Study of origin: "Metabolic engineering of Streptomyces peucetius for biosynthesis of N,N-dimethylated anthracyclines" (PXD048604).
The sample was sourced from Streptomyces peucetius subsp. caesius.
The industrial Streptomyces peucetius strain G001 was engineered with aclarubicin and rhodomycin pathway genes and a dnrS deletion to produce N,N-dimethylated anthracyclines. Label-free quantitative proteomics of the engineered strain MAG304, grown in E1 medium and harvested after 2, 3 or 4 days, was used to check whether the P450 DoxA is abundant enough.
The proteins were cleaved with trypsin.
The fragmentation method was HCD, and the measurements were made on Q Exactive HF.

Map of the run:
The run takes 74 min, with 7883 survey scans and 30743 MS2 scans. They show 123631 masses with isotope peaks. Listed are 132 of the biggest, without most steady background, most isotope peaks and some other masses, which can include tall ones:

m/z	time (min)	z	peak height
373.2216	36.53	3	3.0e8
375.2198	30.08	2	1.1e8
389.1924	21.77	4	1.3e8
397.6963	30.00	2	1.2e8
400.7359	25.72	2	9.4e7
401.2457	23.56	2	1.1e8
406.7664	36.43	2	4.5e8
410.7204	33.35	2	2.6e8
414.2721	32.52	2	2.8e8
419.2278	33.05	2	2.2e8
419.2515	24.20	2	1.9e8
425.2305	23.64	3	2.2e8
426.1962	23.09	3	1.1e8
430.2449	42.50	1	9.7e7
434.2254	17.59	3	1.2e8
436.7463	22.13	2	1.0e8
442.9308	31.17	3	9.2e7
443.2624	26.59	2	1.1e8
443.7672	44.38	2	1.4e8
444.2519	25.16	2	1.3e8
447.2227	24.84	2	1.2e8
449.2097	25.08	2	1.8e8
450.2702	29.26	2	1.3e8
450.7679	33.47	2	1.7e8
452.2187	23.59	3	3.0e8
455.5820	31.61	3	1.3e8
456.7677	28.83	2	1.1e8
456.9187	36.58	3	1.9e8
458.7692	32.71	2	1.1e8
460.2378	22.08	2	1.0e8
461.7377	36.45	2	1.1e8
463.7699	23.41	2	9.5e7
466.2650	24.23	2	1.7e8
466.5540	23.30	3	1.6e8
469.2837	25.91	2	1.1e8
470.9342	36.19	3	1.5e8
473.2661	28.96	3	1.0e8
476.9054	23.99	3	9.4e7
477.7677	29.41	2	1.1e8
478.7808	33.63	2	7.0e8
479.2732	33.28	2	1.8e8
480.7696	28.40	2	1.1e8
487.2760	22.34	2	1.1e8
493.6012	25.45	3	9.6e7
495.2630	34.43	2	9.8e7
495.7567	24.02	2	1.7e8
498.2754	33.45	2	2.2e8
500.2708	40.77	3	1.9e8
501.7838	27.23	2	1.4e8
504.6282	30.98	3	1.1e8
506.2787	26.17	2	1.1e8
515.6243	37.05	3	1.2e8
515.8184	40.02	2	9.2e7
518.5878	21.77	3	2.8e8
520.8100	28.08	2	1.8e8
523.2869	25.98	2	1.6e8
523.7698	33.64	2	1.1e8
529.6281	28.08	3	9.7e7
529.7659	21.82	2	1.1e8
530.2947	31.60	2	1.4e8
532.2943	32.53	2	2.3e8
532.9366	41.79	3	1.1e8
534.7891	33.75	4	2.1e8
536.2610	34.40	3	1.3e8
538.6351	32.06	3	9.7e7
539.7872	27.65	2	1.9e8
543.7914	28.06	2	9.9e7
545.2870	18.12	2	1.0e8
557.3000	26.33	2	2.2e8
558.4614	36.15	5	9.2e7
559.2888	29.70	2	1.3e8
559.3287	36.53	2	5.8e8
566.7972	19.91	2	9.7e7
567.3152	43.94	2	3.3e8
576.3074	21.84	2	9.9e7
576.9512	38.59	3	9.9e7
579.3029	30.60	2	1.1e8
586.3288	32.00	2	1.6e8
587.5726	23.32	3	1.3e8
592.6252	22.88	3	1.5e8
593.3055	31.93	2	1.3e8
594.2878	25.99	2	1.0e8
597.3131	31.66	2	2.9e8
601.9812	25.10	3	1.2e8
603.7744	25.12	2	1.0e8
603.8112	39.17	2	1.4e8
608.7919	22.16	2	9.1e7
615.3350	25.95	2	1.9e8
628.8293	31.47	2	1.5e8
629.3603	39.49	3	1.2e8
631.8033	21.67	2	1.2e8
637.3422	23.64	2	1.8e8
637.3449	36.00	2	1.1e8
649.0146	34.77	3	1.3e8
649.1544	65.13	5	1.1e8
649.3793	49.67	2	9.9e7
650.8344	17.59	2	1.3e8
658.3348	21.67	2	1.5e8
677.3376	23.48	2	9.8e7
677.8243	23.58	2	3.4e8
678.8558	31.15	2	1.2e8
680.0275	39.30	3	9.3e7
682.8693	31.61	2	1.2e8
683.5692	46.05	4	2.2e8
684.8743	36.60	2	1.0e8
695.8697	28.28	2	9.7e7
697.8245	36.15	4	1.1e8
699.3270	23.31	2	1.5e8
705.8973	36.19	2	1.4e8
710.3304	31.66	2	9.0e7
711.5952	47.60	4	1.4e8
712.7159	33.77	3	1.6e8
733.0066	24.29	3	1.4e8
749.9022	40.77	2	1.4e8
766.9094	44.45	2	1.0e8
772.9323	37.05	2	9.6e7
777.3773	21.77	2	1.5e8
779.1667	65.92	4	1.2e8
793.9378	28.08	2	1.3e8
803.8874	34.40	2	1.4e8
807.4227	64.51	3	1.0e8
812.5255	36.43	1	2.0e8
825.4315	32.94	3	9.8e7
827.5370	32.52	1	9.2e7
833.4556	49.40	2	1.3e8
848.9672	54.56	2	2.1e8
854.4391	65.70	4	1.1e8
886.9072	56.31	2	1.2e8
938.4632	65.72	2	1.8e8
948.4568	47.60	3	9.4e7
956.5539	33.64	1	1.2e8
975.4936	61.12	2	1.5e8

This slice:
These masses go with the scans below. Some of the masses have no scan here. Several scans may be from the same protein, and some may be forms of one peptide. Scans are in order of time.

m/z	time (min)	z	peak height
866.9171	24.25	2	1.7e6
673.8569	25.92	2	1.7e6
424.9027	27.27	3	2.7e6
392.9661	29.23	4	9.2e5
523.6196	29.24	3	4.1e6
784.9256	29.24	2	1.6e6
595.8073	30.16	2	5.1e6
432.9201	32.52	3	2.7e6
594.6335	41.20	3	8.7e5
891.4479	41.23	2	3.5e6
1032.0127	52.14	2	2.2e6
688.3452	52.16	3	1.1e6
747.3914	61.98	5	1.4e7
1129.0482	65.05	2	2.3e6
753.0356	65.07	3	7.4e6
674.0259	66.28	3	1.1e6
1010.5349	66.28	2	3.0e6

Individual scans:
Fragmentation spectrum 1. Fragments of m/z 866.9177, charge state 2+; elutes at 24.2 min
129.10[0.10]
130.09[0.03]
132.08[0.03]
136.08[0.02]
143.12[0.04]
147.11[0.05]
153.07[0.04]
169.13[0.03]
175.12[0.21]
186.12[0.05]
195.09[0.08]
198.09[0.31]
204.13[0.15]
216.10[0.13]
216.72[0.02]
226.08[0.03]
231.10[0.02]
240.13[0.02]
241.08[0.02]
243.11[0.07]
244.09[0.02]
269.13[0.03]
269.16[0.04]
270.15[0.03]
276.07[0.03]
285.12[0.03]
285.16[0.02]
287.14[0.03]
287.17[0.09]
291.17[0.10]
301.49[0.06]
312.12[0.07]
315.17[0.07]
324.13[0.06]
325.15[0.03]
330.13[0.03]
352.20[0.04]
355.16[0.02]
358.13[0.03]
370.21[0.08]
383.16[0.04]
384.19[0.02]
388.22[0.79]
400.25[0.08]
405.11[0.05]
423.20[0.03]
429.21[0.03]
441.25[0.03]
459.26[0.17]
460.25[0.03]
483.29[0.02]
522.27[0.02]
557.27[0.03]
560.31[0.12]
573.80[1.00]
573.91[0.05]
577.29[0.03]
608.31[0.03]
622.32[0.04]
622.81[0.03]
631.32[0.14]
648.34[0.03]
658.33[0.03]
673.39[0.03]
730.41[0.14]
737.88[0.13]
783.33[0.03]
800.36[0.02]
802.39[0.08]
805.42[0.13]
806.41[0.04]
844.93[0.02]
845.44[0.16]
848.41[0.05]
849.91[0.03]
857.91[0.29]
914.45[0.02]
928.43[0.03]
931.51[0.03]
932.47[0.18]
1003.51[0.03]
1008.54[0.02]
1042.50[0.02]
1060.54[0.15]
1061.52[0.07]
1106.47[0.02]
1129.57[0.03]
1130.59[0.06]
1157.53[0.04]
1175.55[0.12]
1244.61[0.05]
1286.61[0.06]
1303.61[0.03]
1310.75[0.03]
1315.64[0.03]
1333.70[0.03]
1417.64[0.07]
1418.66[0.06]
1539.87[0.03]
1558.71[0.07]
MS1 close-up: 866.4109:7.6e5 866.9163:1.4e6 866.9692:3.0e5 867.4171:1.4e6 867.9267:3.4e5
Proposed peptide: none found

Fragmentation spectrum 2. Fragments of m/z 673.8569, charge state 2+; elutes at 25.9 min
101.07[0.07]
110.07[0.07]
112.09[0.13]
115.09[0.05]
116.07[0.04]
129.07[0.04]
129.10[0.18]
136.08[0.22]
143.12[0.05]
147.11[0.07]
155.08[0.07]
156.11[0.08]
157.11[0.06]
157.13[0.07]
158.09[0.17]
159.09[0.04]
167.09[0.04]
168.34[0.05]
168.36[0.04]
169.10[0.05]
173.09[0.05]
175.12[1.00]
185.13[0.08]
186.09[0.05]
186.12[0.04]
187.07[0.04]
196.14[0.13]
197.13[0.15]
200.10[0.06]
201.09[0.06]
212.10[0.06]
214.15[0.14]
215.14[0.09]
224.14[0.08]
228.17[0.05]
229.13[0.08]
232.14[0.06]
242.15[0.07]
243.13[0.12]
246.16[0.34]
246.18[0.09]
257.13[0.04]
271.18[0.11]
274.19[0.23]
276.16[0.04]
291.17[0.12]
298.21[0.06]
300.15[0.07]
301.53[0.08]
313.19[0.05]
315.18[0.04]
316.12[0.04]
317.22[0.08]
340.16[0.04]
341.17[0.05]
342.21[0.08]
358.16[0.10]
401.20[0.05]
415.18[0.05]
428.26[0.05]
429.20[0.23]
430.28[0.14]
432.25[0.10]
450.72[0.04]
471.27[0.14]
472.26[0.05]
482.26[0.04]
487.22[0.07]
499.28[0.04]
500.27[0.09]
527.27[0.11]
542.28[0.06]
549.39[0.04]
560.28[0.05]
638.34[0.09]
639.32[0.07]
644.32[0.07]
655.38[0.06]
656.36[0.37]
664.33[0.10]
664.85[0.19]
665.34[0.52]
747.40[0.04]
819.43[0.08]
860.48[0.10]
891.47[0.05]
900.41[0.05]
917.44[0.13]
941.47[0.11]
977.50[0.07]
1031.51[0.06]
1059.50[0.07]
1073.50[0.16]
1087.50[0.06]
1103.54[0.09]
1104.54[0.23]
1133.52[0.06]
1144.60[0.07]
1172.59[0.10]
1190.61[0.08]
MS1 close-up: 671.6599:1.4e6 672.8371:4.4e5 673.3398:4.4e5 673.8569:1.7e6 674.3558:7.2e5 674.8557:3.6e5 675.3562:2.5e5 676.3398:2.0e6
Proposed peptide: RSNEITSEAALR
ID confidence: high
Could also be: none close
From: Oxidoreductase (OGH68_20110, A0ABY6IA00)
Fragment ions: {"y(1)": 175.12, "prec-NH3++": 665.34, "prec-H2O++": 664.85, "y(1)-NH3": 158.09, "y(4)": 430.28, "b(8)": 917.44, "imm R-NH3": 112.09, "y(2)-NH3": 271.18, "y(8)": 860.48, "b(11)": 1172.59, "y(3)-NH3": 342.21, "y(11)": 1190.61, "b(10)": 1059.50, "b(4)": 487.22, "a(11)": 1144.60, "y(1)-H2O": 157.11, "a(10)": 1031.51, "b(8)-NH3": 900.41, "y(7)": 747.40}

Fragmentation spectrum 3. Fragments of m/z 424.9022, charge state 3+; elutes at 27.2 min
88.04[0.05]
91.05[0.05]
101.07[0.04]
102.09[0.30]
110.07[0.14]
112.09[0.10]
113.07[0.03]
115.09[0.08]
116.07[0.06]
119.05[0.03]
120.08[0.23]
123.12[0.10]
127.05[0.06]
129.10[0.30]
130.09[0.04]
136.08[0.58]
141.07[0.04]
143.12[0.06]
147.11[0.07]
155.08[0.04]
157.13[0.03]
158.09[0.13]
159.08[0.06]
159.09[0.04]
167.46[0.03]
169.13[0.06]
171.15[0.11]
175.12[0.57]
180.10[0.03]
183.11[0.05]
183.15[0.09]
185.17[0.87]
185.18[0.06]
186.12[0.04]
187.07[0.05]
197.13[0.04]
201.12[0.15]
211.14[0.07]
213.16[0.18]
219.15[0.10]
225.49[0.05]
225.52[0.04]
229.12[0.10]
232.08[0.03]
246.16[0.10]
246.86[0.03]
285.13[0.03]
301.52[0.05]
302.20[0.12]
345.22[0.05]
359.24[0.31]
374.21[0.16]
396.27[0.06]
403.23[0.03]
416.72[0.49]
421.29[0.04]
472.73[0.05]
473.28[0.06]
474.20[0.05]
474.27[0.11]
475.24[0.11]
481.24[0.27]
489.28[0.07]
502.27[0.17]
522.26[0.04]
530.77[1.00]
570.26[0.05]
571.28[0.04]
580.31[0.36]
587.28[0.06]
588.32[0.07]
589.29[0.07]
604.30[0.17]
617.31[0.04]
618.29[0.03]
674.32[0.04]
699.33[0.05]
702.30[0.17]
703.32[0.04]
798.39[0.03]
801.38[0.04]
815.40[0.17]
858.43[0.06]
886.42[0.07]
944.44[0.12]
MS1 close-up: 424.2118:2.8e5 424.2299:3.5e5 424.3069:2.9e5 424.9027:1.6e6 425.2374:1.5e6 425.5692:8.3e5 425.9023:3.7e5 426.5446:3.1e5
Proposed peptide: LVVESRDDLAR
ID confidence: high
Could also be: none close
Fragment ions: {"y(9)++": 530.77, "a(2)": 185.17, "y(1)": 175.12, "y(7)++": 416.72, "y(10)++": 580.31, "y(3)": 359.24, "y(8)++": 481.24, "b(2)": 213.16, "y(7)-NH3": 815.40, "VE-CO internal": 201.12, "y(1)-NH3": 158.09, "y(8)-NH3": 944.44, "y(4)": 474.27, "y(2)": 246.16, "imm R-NH3": 112.09, "VE internal": 229.12, "y(5)": 589.29, "SRDD internal": 474.20, "y(8)-NH3++": 472.73, "imm D": 88.04, "y(5)-H2O": 571.28, "y(9)-NH3++": 522.26}

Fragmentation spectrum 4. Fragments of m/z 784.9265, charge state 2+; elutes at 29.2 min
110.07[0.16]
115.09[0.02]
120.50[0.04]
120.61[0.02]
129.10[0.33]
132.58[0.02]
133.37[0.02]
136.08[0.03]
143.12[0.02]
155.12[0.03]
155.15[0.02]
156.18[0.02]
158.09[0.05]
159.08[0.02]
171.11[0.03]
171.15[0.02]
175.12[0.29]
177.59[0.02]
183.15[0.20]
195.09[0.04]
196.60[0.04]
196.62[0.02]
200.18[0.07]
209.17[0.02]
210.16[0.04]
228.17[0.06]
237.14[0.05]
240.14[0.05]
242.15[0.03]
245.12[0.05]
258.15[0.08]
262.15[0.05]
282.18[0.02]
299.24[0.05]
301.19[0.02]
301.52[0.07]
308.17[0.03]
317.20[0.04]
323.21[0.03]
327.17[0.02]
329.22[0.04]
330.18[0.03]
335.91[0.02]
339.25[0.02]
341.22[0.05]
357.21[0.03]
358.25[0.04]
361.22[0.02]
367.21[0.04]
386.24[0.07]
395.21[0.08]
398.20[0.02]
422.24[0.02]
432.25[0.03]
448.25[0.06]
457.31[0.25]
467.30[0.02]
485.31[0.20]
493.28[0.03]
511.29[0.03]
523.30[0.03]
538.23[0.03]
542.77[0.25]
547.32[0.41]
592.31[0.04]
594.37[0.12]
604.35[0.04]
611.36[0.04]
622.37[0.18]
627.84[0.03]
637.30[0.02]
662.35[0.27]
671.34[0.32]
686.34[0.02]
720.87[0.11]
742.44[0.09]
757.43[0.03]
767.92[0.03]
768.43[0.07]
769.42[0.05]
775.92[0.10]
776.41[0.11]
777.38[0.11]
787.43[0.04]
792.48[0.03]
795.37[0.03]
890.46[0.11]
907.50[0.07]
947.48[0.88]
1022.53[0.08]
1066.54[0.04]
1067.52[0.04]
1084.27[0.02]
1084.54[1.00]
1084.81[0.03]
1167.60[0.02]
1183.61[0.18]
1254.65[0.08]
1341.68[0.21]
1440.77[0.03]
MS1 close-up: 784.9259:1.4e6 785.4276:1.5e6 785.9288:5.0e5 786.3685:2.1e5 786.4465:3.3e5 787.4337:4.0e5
Proposed peptide: KVSAVHGLDDVSVSR
ID confidence: high
Could also be: none close
Fragment ions: {"y(10)": 1084.54, "y(9)": 947.48, "y(5)": 547.32, "y(13)++": 671.34, "y(1)": 175.12, "y(6)": 662.35, "y(10)++": 542.77, "a(5)": 457.31, "y(13)": 1341.68, "b(5)": 485.31, "y(11)": 1183.61, "b(6)": 622.37, "imm H": 110.07, "a(6)": 594.37, "y(14)++": 720.87, "prec-NH3++": 776.41, "y(8)": 890.46, "y(7)": 777.38, "prec-H2O++": 775.92, "SAVH internal": 395.21, "b(10)": 1022.53, "VSA internal": 258.15, "y(12)": 1254.65, "a(2)": 200.18, "b(4)": 386.24, "b(9)": 907.50, "y(4)": 448.25, "b(2)": 228.17, "y(1)-NH3": 158.09, "y(2)-NH3": 245.12, "VH internal": 237.14, "y(2)": 262.15, "VSA-H2O internal": 240.14, "y(10)-H2O": 1066.54, "b(2)-H2O": 210.16, "y(11)++": 592.31, "HG internal": 195.09, "b(6)-H2O": 604.35, "a(4)": 358.25, "b(8)": 792.48, "VSAV internal": 357.21, "AVH internal": 308.17, "AV internal": 171.11, "AV-CO internal": 143.12, "SA internal": 159.08, "y(3)": 361.22}

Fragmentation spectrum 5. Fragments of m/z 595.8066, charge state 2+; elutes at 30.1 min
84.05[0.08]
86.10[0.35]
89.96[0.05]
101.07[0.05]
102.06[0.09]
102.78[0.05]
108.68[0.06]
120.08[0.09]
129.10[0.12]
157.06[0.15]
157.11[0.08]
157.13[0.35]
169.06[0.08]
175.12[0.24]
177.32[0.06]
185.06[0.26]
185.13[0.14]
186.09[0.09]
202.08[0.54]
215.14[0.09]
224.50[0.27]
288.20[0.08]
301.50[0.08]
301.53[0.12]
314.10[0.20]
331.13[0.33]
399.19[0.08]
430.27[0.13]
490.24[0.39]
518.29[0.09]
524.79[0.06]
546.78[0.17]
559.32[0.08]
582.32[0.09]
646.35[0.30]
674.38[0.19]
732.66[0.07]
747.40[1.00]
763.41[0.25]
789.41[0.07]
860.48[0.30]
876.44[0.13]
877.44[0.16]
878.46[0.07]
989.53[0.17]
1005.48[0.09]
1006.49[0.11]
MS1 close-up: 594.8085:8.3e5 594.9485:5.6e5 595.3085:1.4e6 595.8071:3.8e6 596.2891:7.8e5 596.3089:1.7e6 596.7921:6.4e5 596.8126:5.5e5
Compared with scan 2, the neutral mass is about 156.10 Da lighter. Recurring here: scan 2's y(1), y(4), y(7) and y(8). Shifted by that mass: that scan's b(4) to 331.13 (b(3) here).
Proposed peptide: SNEITSEAALR
ID confidence: high
Could also be: none close
From: Oxidoreductase (OGH68_20110, A0ABY6IA00)
Fragment ions: {"y(7)": 747.40, "b(2)": 202.08, "imm L/I": 86.10, "AL-CO internal": 157.13, "b(3)": 331.13, "y(8)": 860.48, "y(6)": 646.35, "b(2)-NH3": 185.06, "y(1)": 175.12, "b(3)-NH3": 314.10, "y(9)": 989.53, "AL internal": 185.13, "y(4)": 430.27, "IT internal": 215.14, "imm E": 102.06, "y(5)": 559.32, "y(2)": 288.20, "imm E-H2O": 84.05, "y(1)-H2O": 157.11}

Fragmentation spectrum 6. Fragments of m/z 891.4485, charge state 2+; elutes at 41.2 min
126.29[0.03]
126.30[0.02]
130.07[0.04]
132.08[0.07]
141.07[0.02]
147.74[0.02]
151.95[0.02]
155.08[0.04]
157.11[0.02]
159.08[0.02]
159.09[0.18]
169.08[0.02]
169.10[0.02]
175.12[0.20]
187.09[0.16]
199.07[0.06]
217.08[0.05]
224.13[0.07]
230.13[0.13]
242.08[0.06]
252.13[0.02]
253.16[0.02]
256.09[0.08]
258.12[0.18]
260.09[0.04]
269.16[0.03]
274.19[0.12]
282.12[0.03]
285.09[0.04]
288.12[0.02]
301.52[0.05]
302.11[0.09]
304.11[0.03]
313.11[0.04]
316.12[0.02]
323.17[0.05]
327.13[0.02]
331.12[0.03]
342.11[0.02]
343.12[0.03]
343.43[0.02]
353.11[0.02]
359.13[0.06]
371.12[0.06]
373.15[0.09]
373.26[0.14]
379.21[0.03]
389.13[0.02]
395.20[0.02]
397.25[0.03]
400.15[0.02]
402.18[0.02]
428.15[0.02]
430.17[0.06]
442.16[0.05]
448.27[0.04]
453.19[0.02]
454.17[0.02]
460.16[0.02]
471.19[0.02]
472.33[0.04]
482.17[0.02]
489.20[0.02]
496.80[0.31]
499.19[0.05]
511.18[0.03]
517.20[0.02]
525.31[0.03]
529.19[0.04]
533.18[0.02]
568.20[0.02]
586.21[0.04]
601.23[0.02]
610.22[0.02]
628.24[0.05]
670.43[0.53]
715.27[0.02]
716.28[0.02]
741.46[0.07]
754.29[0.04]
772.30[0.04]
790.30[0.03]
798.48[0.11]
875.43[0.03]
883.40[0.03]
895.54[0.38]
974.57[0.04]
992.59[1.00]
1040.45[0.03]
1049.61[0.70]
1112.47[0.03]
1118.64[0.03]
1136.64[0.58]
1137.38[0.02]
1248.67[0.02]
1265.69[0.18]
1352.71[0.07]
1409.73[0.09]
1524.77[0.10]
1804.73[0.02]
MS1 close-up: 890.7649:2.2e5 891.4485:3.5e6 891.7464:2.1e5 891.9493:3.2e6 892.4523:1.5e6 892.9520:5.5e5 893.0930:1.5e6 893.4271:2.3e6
Proposed peptide: AWDGSESGPPGAPTVVVR
ID confidence: high
Could also be: none close
Fragment ions: {"y(10)": 992.59, "y(11)": 1049.61, "y(12)": 1136.64, "y(6)": 670.43, "y(9)": 895.54, "y(10)++": 496.80, "y(1)": 175.12, "y(13)": 1265.69, "imm W": 159.09, "b(2)": 258.12, "y(3)": 373.26, "a(2)": 230.13, "y(2)": 274.19, "y(8)": 798.48, "y(16)": 1524.77, "y(15)": 1409.73, "WD internal": 302.11, "b(3)": 373.15, "y(7)": 741.46, "y(14)": 1352.71, "SE-H2O internal": 199.07, "b(4)": 430.17, "DGS-H2O internal": 242.08, "WDG internal": 359.13, "PPGA internal": 323.17, "b(5)-H2O": 499.19, "b(6)-H2O": 628.24, "SE internal": 217.08, "y(10)-H2O": 974.57, "DGS internal": 260.09, "b(8)-H2O": 772.30, "y(9)++": 448.27, "y(4)": 472.33, "GP internal": 155.08, "b(8)": 790.30, "y(12)-H2O": 1118.64, "b(12)": 1112.47, "SES internal": 304.11, "y(11)++": 525.31, "PTVV internal": 397.25, "GPP internal": 252.13, "b(5)": 517.20, "a(4)": 402.18, "y(1)-H2O": 157.11, "DGSE internal": 389.13, "b(7)-H2O": 715.27, "AP internal": 169.10}

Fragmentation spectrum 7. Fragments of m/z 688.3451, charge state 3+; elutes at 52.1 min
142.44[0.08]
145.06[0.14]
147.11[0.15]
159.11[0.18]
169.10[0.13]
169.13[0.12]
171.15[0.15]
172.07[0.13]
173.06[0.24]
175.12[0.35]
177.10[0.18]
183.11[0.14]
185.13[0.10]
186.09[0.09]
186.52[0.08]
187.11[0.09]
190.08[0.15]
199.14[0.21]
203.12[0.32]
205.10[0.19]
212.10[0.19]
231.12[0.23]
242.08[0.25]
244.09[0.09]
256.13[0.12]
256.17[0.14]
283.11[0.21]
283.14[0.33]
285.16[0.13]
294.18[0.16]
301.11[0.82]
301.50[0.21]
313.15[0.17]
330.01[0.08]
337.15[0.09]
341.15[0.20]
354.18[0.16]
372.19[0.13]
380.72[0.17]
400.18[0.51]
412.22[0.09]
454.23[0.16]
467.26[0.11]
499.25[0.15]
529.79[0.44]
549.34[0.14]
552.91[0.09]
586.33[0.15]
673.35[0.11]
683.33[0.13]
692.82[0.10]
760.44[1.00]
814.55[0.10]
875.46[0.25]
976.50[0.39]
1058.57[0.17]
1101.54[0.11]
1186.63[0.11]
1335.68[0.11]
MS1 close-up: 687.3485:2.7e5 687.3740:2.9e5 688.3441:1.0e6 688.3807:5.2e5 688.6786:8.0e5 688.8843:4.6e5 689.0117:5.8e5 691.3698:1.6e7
Proposed peptide: DGQVVMVN[Deamidated]GSVTDPNAALFK
ID confidence: fairly high
Could also be: none close
Fragment ions: {"y(7)": 760.44, "b(3)": 301.11, "b(4)": 400.18, "y(9)": 976.50, "PNA internal": 283.14, "y(8)": 875.46, "b(2)": 173.06, "b(3)-H2O": 283.11, "y(7)++": 380.72, "y(2)": 294.18, "PNAA internal": 354.18, "b(5)": 499.25, "y(1)": 147.11, "a(2)": 145.06, "y(5)": 549.34, "AAL internal": 256.17, "GQV internal": 285.16, "PNAAL internal": 467.26}

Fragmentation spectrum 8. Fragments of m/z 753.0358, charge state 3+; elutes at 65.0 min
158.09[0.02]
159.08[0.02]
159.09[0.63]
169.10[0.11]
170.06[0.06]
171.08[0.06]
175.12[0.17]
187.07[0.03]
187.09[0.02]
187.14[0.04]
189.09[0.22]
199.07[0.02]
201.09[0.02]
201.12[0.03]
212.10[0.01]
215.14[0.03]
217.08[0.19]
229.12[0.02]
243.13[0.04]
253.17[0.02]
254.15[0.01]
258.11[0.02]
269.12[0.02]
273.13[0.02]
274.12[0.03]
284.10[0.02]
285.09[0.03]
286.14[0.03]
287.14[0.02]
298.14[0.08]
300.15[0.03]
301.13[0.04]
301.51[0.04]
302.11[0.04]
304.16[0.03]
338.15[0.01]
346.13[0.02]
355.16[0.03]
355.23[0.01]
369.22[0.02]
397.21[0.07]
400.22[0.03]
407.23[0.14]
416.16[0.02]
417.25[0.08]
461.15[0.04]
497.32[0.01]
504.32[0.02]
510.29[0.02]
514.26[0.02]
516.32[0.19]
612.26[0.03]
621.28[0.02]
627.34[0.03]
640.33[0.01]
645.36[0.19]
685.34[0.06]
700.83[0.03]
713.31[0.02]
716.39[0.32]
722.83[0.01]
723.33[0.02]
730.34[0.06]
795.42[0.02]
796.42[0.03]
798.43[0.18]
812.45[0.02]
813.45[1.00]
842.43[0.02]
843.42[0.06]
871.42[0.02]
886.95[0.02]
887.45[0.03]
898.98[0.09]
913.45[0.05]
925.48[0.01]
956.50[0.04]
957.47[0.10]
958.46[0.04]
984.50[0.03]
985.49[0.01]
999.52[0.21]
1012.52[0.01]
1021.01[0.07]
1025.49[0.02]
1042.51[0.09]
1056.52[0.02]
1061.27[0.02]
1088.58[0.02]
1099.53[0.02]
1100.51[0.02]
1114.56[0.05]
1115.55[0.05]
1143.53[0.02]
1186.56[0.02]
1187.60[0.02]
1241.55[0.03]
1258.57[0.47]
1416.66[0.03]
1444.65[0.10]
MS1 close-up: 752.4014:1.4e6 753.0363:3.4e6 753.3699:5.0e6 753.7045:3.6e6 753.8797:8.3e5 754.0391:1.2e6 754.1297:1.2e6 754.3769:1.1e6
Proposed peptide: SEEDIRINWDWPAEVLER
ID confidence: high
Could also be: none close
Fragment ions: {"y(7)": 813.45, "imm W": 159.09, "b(10)": 1258.57, "y(6)": 716.39, "a(2)": 189.09, "y(8)": 999.52, "y(5)": 645.36, "y(4)": 516.32, "b(2)": 217.08, "y(1)": 175.12, "y(7)++": 407.23, "PA internal": 169.10, "b(8)": 957.47, "b(11)": 1444.65, "y(14)++": 898.98, "y(3)": 417.25, "PAE internal": 298.14, "PAEV internal": 397.21, "y(16)++": 1021.01, "b(6)": 730.34, "b(7)": 843.42, "a(9)": 1115.55, "y(9)": 1114.56, "b(4)": 461.15, "WD internal": 302.11, "y(15)++": 956.50, "LE internal": 243.13, "NW internal": 301.13, "b(10)-NH3": 1241.55, "y(7)-NH3": 796.42, "y(5)-H2O": 627.34, "WD-CO internal": 274.12, "y(3)-NH3": 400.22, "AEV internal": 300.15, "LE-CO internal": 215.14, "a(11)": 1416.66, "y(2)": 304.16, "DI-CO internal": 201.12, "PAEVL internal": 510.29, "y(1)-NH3": 158.09, "b(9)": 1143.53, "b(3)": 346.13, "b(2)-H2O": 199.07, "NW-CO internal": 273.13, "AE internal": 201.09, "EDIR internal": 514.26, "b(10)-NH3++": 621.28, "y(2)-NH3": 287.14, "NWD internal": 416.16, "b(11)++ isotope": 723.33, "y(13)++": 842.43, "b(6)-NH3": 713.31, "DI internal": 229.12, "IRIN internal": 497.32, "b(11)++": 722.83}

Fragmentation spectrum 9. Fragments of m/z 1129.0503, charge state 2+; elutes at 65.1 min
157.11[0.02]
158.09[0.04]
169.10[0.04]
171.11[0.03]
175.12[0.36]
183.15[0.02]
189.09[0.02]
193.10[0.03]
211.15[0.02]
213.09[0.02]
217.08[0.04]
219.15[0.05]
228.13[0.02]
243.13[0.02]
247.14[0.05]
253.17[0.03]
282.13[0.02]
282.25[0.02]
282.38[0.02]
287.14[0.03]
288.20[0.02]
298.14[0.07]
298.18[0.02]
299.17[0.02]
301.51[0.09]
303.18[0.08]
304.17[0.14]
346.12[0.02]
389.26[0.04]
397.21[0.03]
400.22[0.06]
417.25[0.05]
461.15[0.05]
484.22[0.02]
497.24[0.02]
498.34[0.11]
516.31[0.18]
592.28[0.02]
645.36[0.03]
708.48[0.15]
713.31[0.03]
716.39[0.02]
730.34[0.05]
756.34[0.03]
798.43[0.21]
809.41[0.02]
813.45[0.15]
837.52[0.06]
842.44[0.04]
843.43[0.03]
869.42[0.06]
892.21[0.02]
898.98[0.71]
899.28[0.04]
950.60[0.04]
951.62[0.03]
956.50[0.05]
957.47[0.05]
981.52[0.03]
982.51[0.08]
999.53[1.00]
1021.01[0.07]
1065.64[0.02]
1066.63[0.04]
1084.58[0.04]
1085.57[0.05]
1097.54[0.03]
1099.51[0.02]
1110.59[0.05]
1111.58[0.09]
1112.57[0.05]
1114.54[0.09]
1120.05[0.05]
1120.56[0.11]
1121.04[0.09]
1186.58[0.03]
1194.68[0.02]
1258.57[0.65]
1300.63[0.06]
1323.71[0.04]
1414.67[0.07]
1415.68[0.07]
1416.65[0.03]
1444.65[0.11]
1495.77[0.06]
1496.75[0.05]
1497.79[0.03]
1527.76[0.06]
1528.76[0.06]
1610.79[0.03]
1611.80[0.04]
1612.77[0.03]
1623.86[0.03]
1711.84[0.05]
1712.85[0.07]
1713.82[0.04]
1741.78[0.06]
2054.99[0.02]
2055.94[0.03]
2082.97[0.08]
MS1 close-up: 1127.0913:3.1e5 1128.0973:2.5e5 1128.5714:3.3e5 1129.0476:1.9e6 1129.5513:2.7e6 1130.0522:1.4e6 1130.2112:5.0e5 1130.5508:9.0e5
Same neutral mass as scan 8, in a different charge state and at about the same time. Recurring here: that scan's y(4), y(5), y(6), y(7), y(8), y(13)++, y(14)++ and y(16)++.
Proposed peptide: SEEDIRINWDWPAEVLER
ID confidence: high
Could also be: none close
Fragment ions: {"y(8)": 999.53, "y(14)++": 898.98, "b(10)": 1258.57, "y(1)": 175.12, "y(4)": 516.31, "y(7)": 813.45, "y(2)": 304.17, "prec-H2O++ isotope": 1120.56, "b(11)": 1444.65, "y(8)-NH3": 982.51, "b(17)": 2082.97, "y(11) isotope": 1415.68, "y(11)": 1414.67, "y(16)++": 1021.01, "PAE internal": 298.14, "y(12) isotope": 1528.76, "y(10)": 1300.63, "y(3)-NH3": 400.22, "y(12)": 1527.76, "b(14)": 1741.78, "prec-H2O++": 1120.05, "y(3)": 417.25, "b(6)": 730.34, "b(4)": 461.15, "b(8)": 957.47, "y(1)-NH3": 158.09, "b(2)": 217.08, "PA internal": 169.10, "y(13)++": 842.44, "b(6)-NH3": 713.31, "y(2)-NH3": 287.14, "PAEV internal": 397.21, "y(8)-H2O": 981.52, "a(11)": 1416.65, "y(5)": 645.36, "b(7)": 843.43, "IN internal": 228.13, "a(17)": 2054.99, "a(2)": 189.09, "WPAE internal": 484.22, "LE internal": 243.13, "y(6)": 716.39, "y(1)-H2O": 157.11, "b(3)": 346.12}

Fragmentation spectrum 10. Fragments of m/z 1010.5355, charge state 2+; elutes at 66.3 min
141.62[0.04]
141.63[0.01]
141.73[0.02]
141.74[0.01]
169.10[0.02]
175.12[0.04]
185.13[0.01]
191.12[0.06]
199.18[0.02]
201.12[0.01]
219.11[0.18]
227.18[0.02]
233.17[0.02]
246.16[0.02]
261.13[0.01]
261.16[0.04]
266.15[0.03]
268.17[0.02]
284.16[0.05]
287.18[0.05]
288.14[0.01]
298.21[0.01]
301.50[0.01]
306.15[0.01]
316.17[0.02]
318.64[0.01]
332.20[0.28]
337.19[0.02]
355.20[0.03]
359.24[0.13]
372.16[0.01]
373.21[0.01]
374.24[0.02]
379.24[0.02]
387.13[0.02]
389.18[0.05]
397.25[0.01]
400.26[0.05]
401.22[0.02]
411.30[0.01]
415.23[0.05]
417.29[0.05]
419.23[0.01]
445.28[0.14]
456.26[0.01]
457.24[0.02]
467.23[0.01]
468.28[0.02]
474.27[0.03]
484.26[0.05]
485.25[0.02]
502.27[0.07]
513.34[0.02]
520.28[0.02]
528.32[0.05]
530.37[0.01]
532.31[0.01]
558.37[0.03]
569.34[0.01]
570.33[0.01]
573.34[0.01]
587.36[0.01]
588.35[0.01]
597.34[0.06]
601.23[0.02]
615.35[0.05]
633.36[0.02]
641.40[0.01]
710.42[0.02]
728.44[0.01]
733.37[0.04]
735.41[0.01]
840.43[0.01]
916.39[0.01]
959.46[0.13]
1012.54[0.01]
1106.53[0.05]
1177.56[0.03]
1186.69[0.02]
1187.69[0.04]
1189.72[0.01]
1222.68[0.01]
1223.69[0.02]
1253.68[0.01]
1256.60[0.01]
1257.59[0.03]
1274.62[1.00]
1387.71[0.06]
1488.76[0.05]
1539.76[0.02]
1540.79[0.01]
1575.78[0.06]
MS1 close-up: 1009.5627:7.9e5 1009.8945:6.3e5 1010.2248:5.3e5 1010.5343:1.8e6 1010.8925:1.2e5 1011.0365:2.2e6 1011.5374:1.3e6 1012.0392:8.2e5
Proposed peptide: AFLLSTLPAFPEC[Carbamidomethyl]VDIAR
ID confidence: high
Could also be: none close
Fragment ions: {"y(11)": 1274.62, "b(3)": 332.20, "b(2)": 219.11, "b(4)": 445.28, "y(8)": 959.46, "y(3)": 359.24, "y(14)": 1575.78, "y(12)": 1387.71, "a(2)": 191.12, "y(9)": 1106.53, "b(6)-H2O": 615.35, "a(4)": 417.29, "y(13)": 1488.76, "y(6)": 733.37, "y(1)": 175.12, "FL internal": 261.16, "y(10)": 1177.56, "y(11)-NH3": 1257.59, "y(4)": 474.27, "PEC[Carbamidomethyl]VD internal": 601.23, "PA internal": 169.10, "FL-CO internal": 233.17, "FLL internal": 374.24, "y(2)": 246.16, "LL internal": 227.18, "b(6)": 633.36, "LL-CO internal": 199.18, "y(4)-NH3": 457.24, "PAF internal": 316.17, "PEC[Carbamidomethyl] internal": 387.13, "b(7)-H2O": 728.44, "IA internal": 185.13, "y(11)-H2O": 1256.60, "LS internal": 201.12, "b(5)": 532.31, "y(4)-H2O": 456.26}

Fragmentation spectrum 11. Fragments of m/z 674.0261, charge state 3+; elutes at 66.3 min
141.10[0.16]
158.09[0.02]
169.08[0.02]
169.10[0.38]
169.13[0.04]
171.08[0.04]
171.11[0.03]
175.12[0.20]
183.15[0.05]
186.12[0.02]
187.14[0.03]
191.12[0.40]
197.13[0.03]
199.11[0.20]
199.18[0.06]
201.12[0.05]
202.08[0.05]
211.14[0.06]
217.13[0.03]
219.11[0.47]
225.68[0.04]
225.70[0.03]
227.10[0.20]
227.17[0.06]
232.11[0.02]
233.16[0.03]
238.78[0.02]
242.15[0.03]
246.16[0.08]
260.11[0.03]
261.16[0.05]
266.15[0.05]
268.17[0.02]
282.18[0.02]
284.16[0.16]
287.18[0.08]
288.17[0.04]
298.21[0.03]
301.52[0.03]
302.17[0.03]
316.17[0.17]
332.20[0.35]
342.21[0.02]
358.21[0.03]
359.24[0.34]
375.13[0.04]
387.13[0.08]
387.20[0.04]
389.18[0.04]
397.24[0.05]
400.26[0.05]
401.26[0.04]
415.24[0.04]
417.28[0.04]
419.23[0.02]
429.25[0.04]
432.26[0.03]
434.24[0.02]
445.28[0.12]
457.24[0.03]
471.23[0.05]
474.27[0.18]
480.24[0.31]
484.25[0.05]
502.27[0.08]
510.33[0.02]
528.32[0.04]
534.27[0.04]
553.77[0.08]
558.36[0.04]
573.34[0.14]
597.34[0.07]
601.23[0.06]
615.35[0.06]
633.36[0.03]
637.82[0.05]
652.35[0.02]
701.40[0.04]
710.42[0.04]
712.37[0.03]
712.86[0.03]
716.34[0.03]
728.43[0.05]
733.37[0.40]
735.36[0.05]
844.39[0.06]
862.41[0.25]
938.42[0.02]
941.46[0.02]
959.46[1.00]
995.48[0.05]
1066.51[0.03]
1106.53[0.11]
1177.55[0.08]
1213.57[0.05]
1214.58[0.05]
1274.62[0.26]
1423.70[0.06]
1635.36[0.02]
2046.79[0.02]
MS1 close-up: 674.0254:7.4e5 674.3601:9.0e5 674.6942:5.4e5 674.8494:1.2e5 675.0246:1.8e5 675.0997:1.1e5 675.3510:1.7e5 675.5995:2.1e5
The same neutral mass as scan 10, in a different charge state and at about the same time. The peaks in common include that scan's y(1), y(2), y(3), y(4), y(6), y(8), y(9) and y(11).
Proposed peptide: AFLLSTLPAFPEC[Carbamidomethyl]VDIAR
ID confidence: high
Could also be: none close
Fragment ions: {"y(8)": 959.46, "b(2)": 219.11, "y(6)": 733.37, "a(2)": 191.12, "PA internal": 169.10, "b(3)": 332.20, "y(3)": 359.24, "y(8)++": 480.24, "y(11)": 1274.62, "y(7)": 862.41, "PE-CO internal": 199.11, "y(1)": 175.12, "PE internal": 227.10, "y(4)": 474.27, "PAF internal": 316.17, "LST-H2O internal": 284.16, "PA-CO internal": 141.10, "y(5)": 573.34, "b(4)": 445.28, "y(9)": 1106.53, "y(5)++": 287.18, "y(2)": 246.16, "y(9)++": 553.77, "PEC[Carbamidomethyl] internal": 387.13, "PEC[Carbamidomethyl]VD internal": 601.23, "LL-CO internal": 199.18, "y(7)-H2O": 844.39, "LP internal": 211.14, "b(6)-H2O": 615.35, "LL internal": 227.17, "y(8)-H2O++": 471.23, "y(11)++": 637.82, "b(7)-H2O": 728.43, "LP-CO internal": 183.15, "FL internal": 261.16, "LS internal": 201.12, "LPAF internal": 429.25, "a(4)": 417.28, "C[Carbamidomethyl]VD internal": 375.13, "b(6)": 633.36, "y(6)-NH3": 716.34, "C[Carbamidomethyl]V internal": 260.11, "LST internal": 302.17, "FL-CO internal": 233.16, "y(4)-NH3": 457.24, "C[Carbamidomethyl]V-CO internal": 232.11, "y(1)-NH3": 158.09, "y(8)-H2O": 941.46, "y(3)-NH3": 342.21, "LPA internal": 282.18}

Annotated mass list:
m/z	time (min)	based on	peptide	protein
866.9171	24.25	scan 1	not assigned	-
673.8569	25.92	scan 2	RSNEITSEAALR	Oxidoreductase (A0ABY6IA00)
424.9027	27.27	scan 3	LVVESRDDLAR	-
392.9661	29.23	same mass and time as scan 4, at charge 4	KVSAVHGLDDVSVSR	-
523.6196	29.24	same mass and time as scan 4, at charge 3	KVSAVHGLDDVSVSR	-
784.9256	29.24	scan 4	KVSAVHGLDDVSVSR	-
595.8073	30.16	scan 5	SNEITSEAALR	Oxidoreductase (A0ABY6IA00)
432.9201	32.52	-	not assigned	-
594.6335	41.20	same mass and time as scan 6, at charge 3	AWDGSESGPPGAPTVVVR	-
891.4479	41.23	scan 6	AWDGSESGPPGAPTVVVR	-
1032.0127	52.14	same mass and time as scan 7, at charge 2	DGQVVMVN[Deamidated]GSVTDPNAALFK	-
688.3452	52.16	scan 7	DGQVVMVN[Deamidated]GSVTDPNAALFK	-
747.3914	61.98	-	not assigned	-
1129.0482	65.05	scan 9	SEEDIRINWDWPAEVLER	-
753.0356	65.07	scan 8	SEEDIRINWDWPAEVLER	-
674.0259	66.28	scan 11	AFLLSTLPAFPEC[Carbamidomethyl]VDIAR	-
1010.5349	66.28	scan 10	AFLLSTLPAFPEC[Carbamidomethyl]VDIAR	-

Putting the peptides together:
- Scans 2 and 5: 2 peptides of Oxidoreductase (OGH68_20110, A0ABY6IA00). These scans cover residues 43-54 of its 276 residues.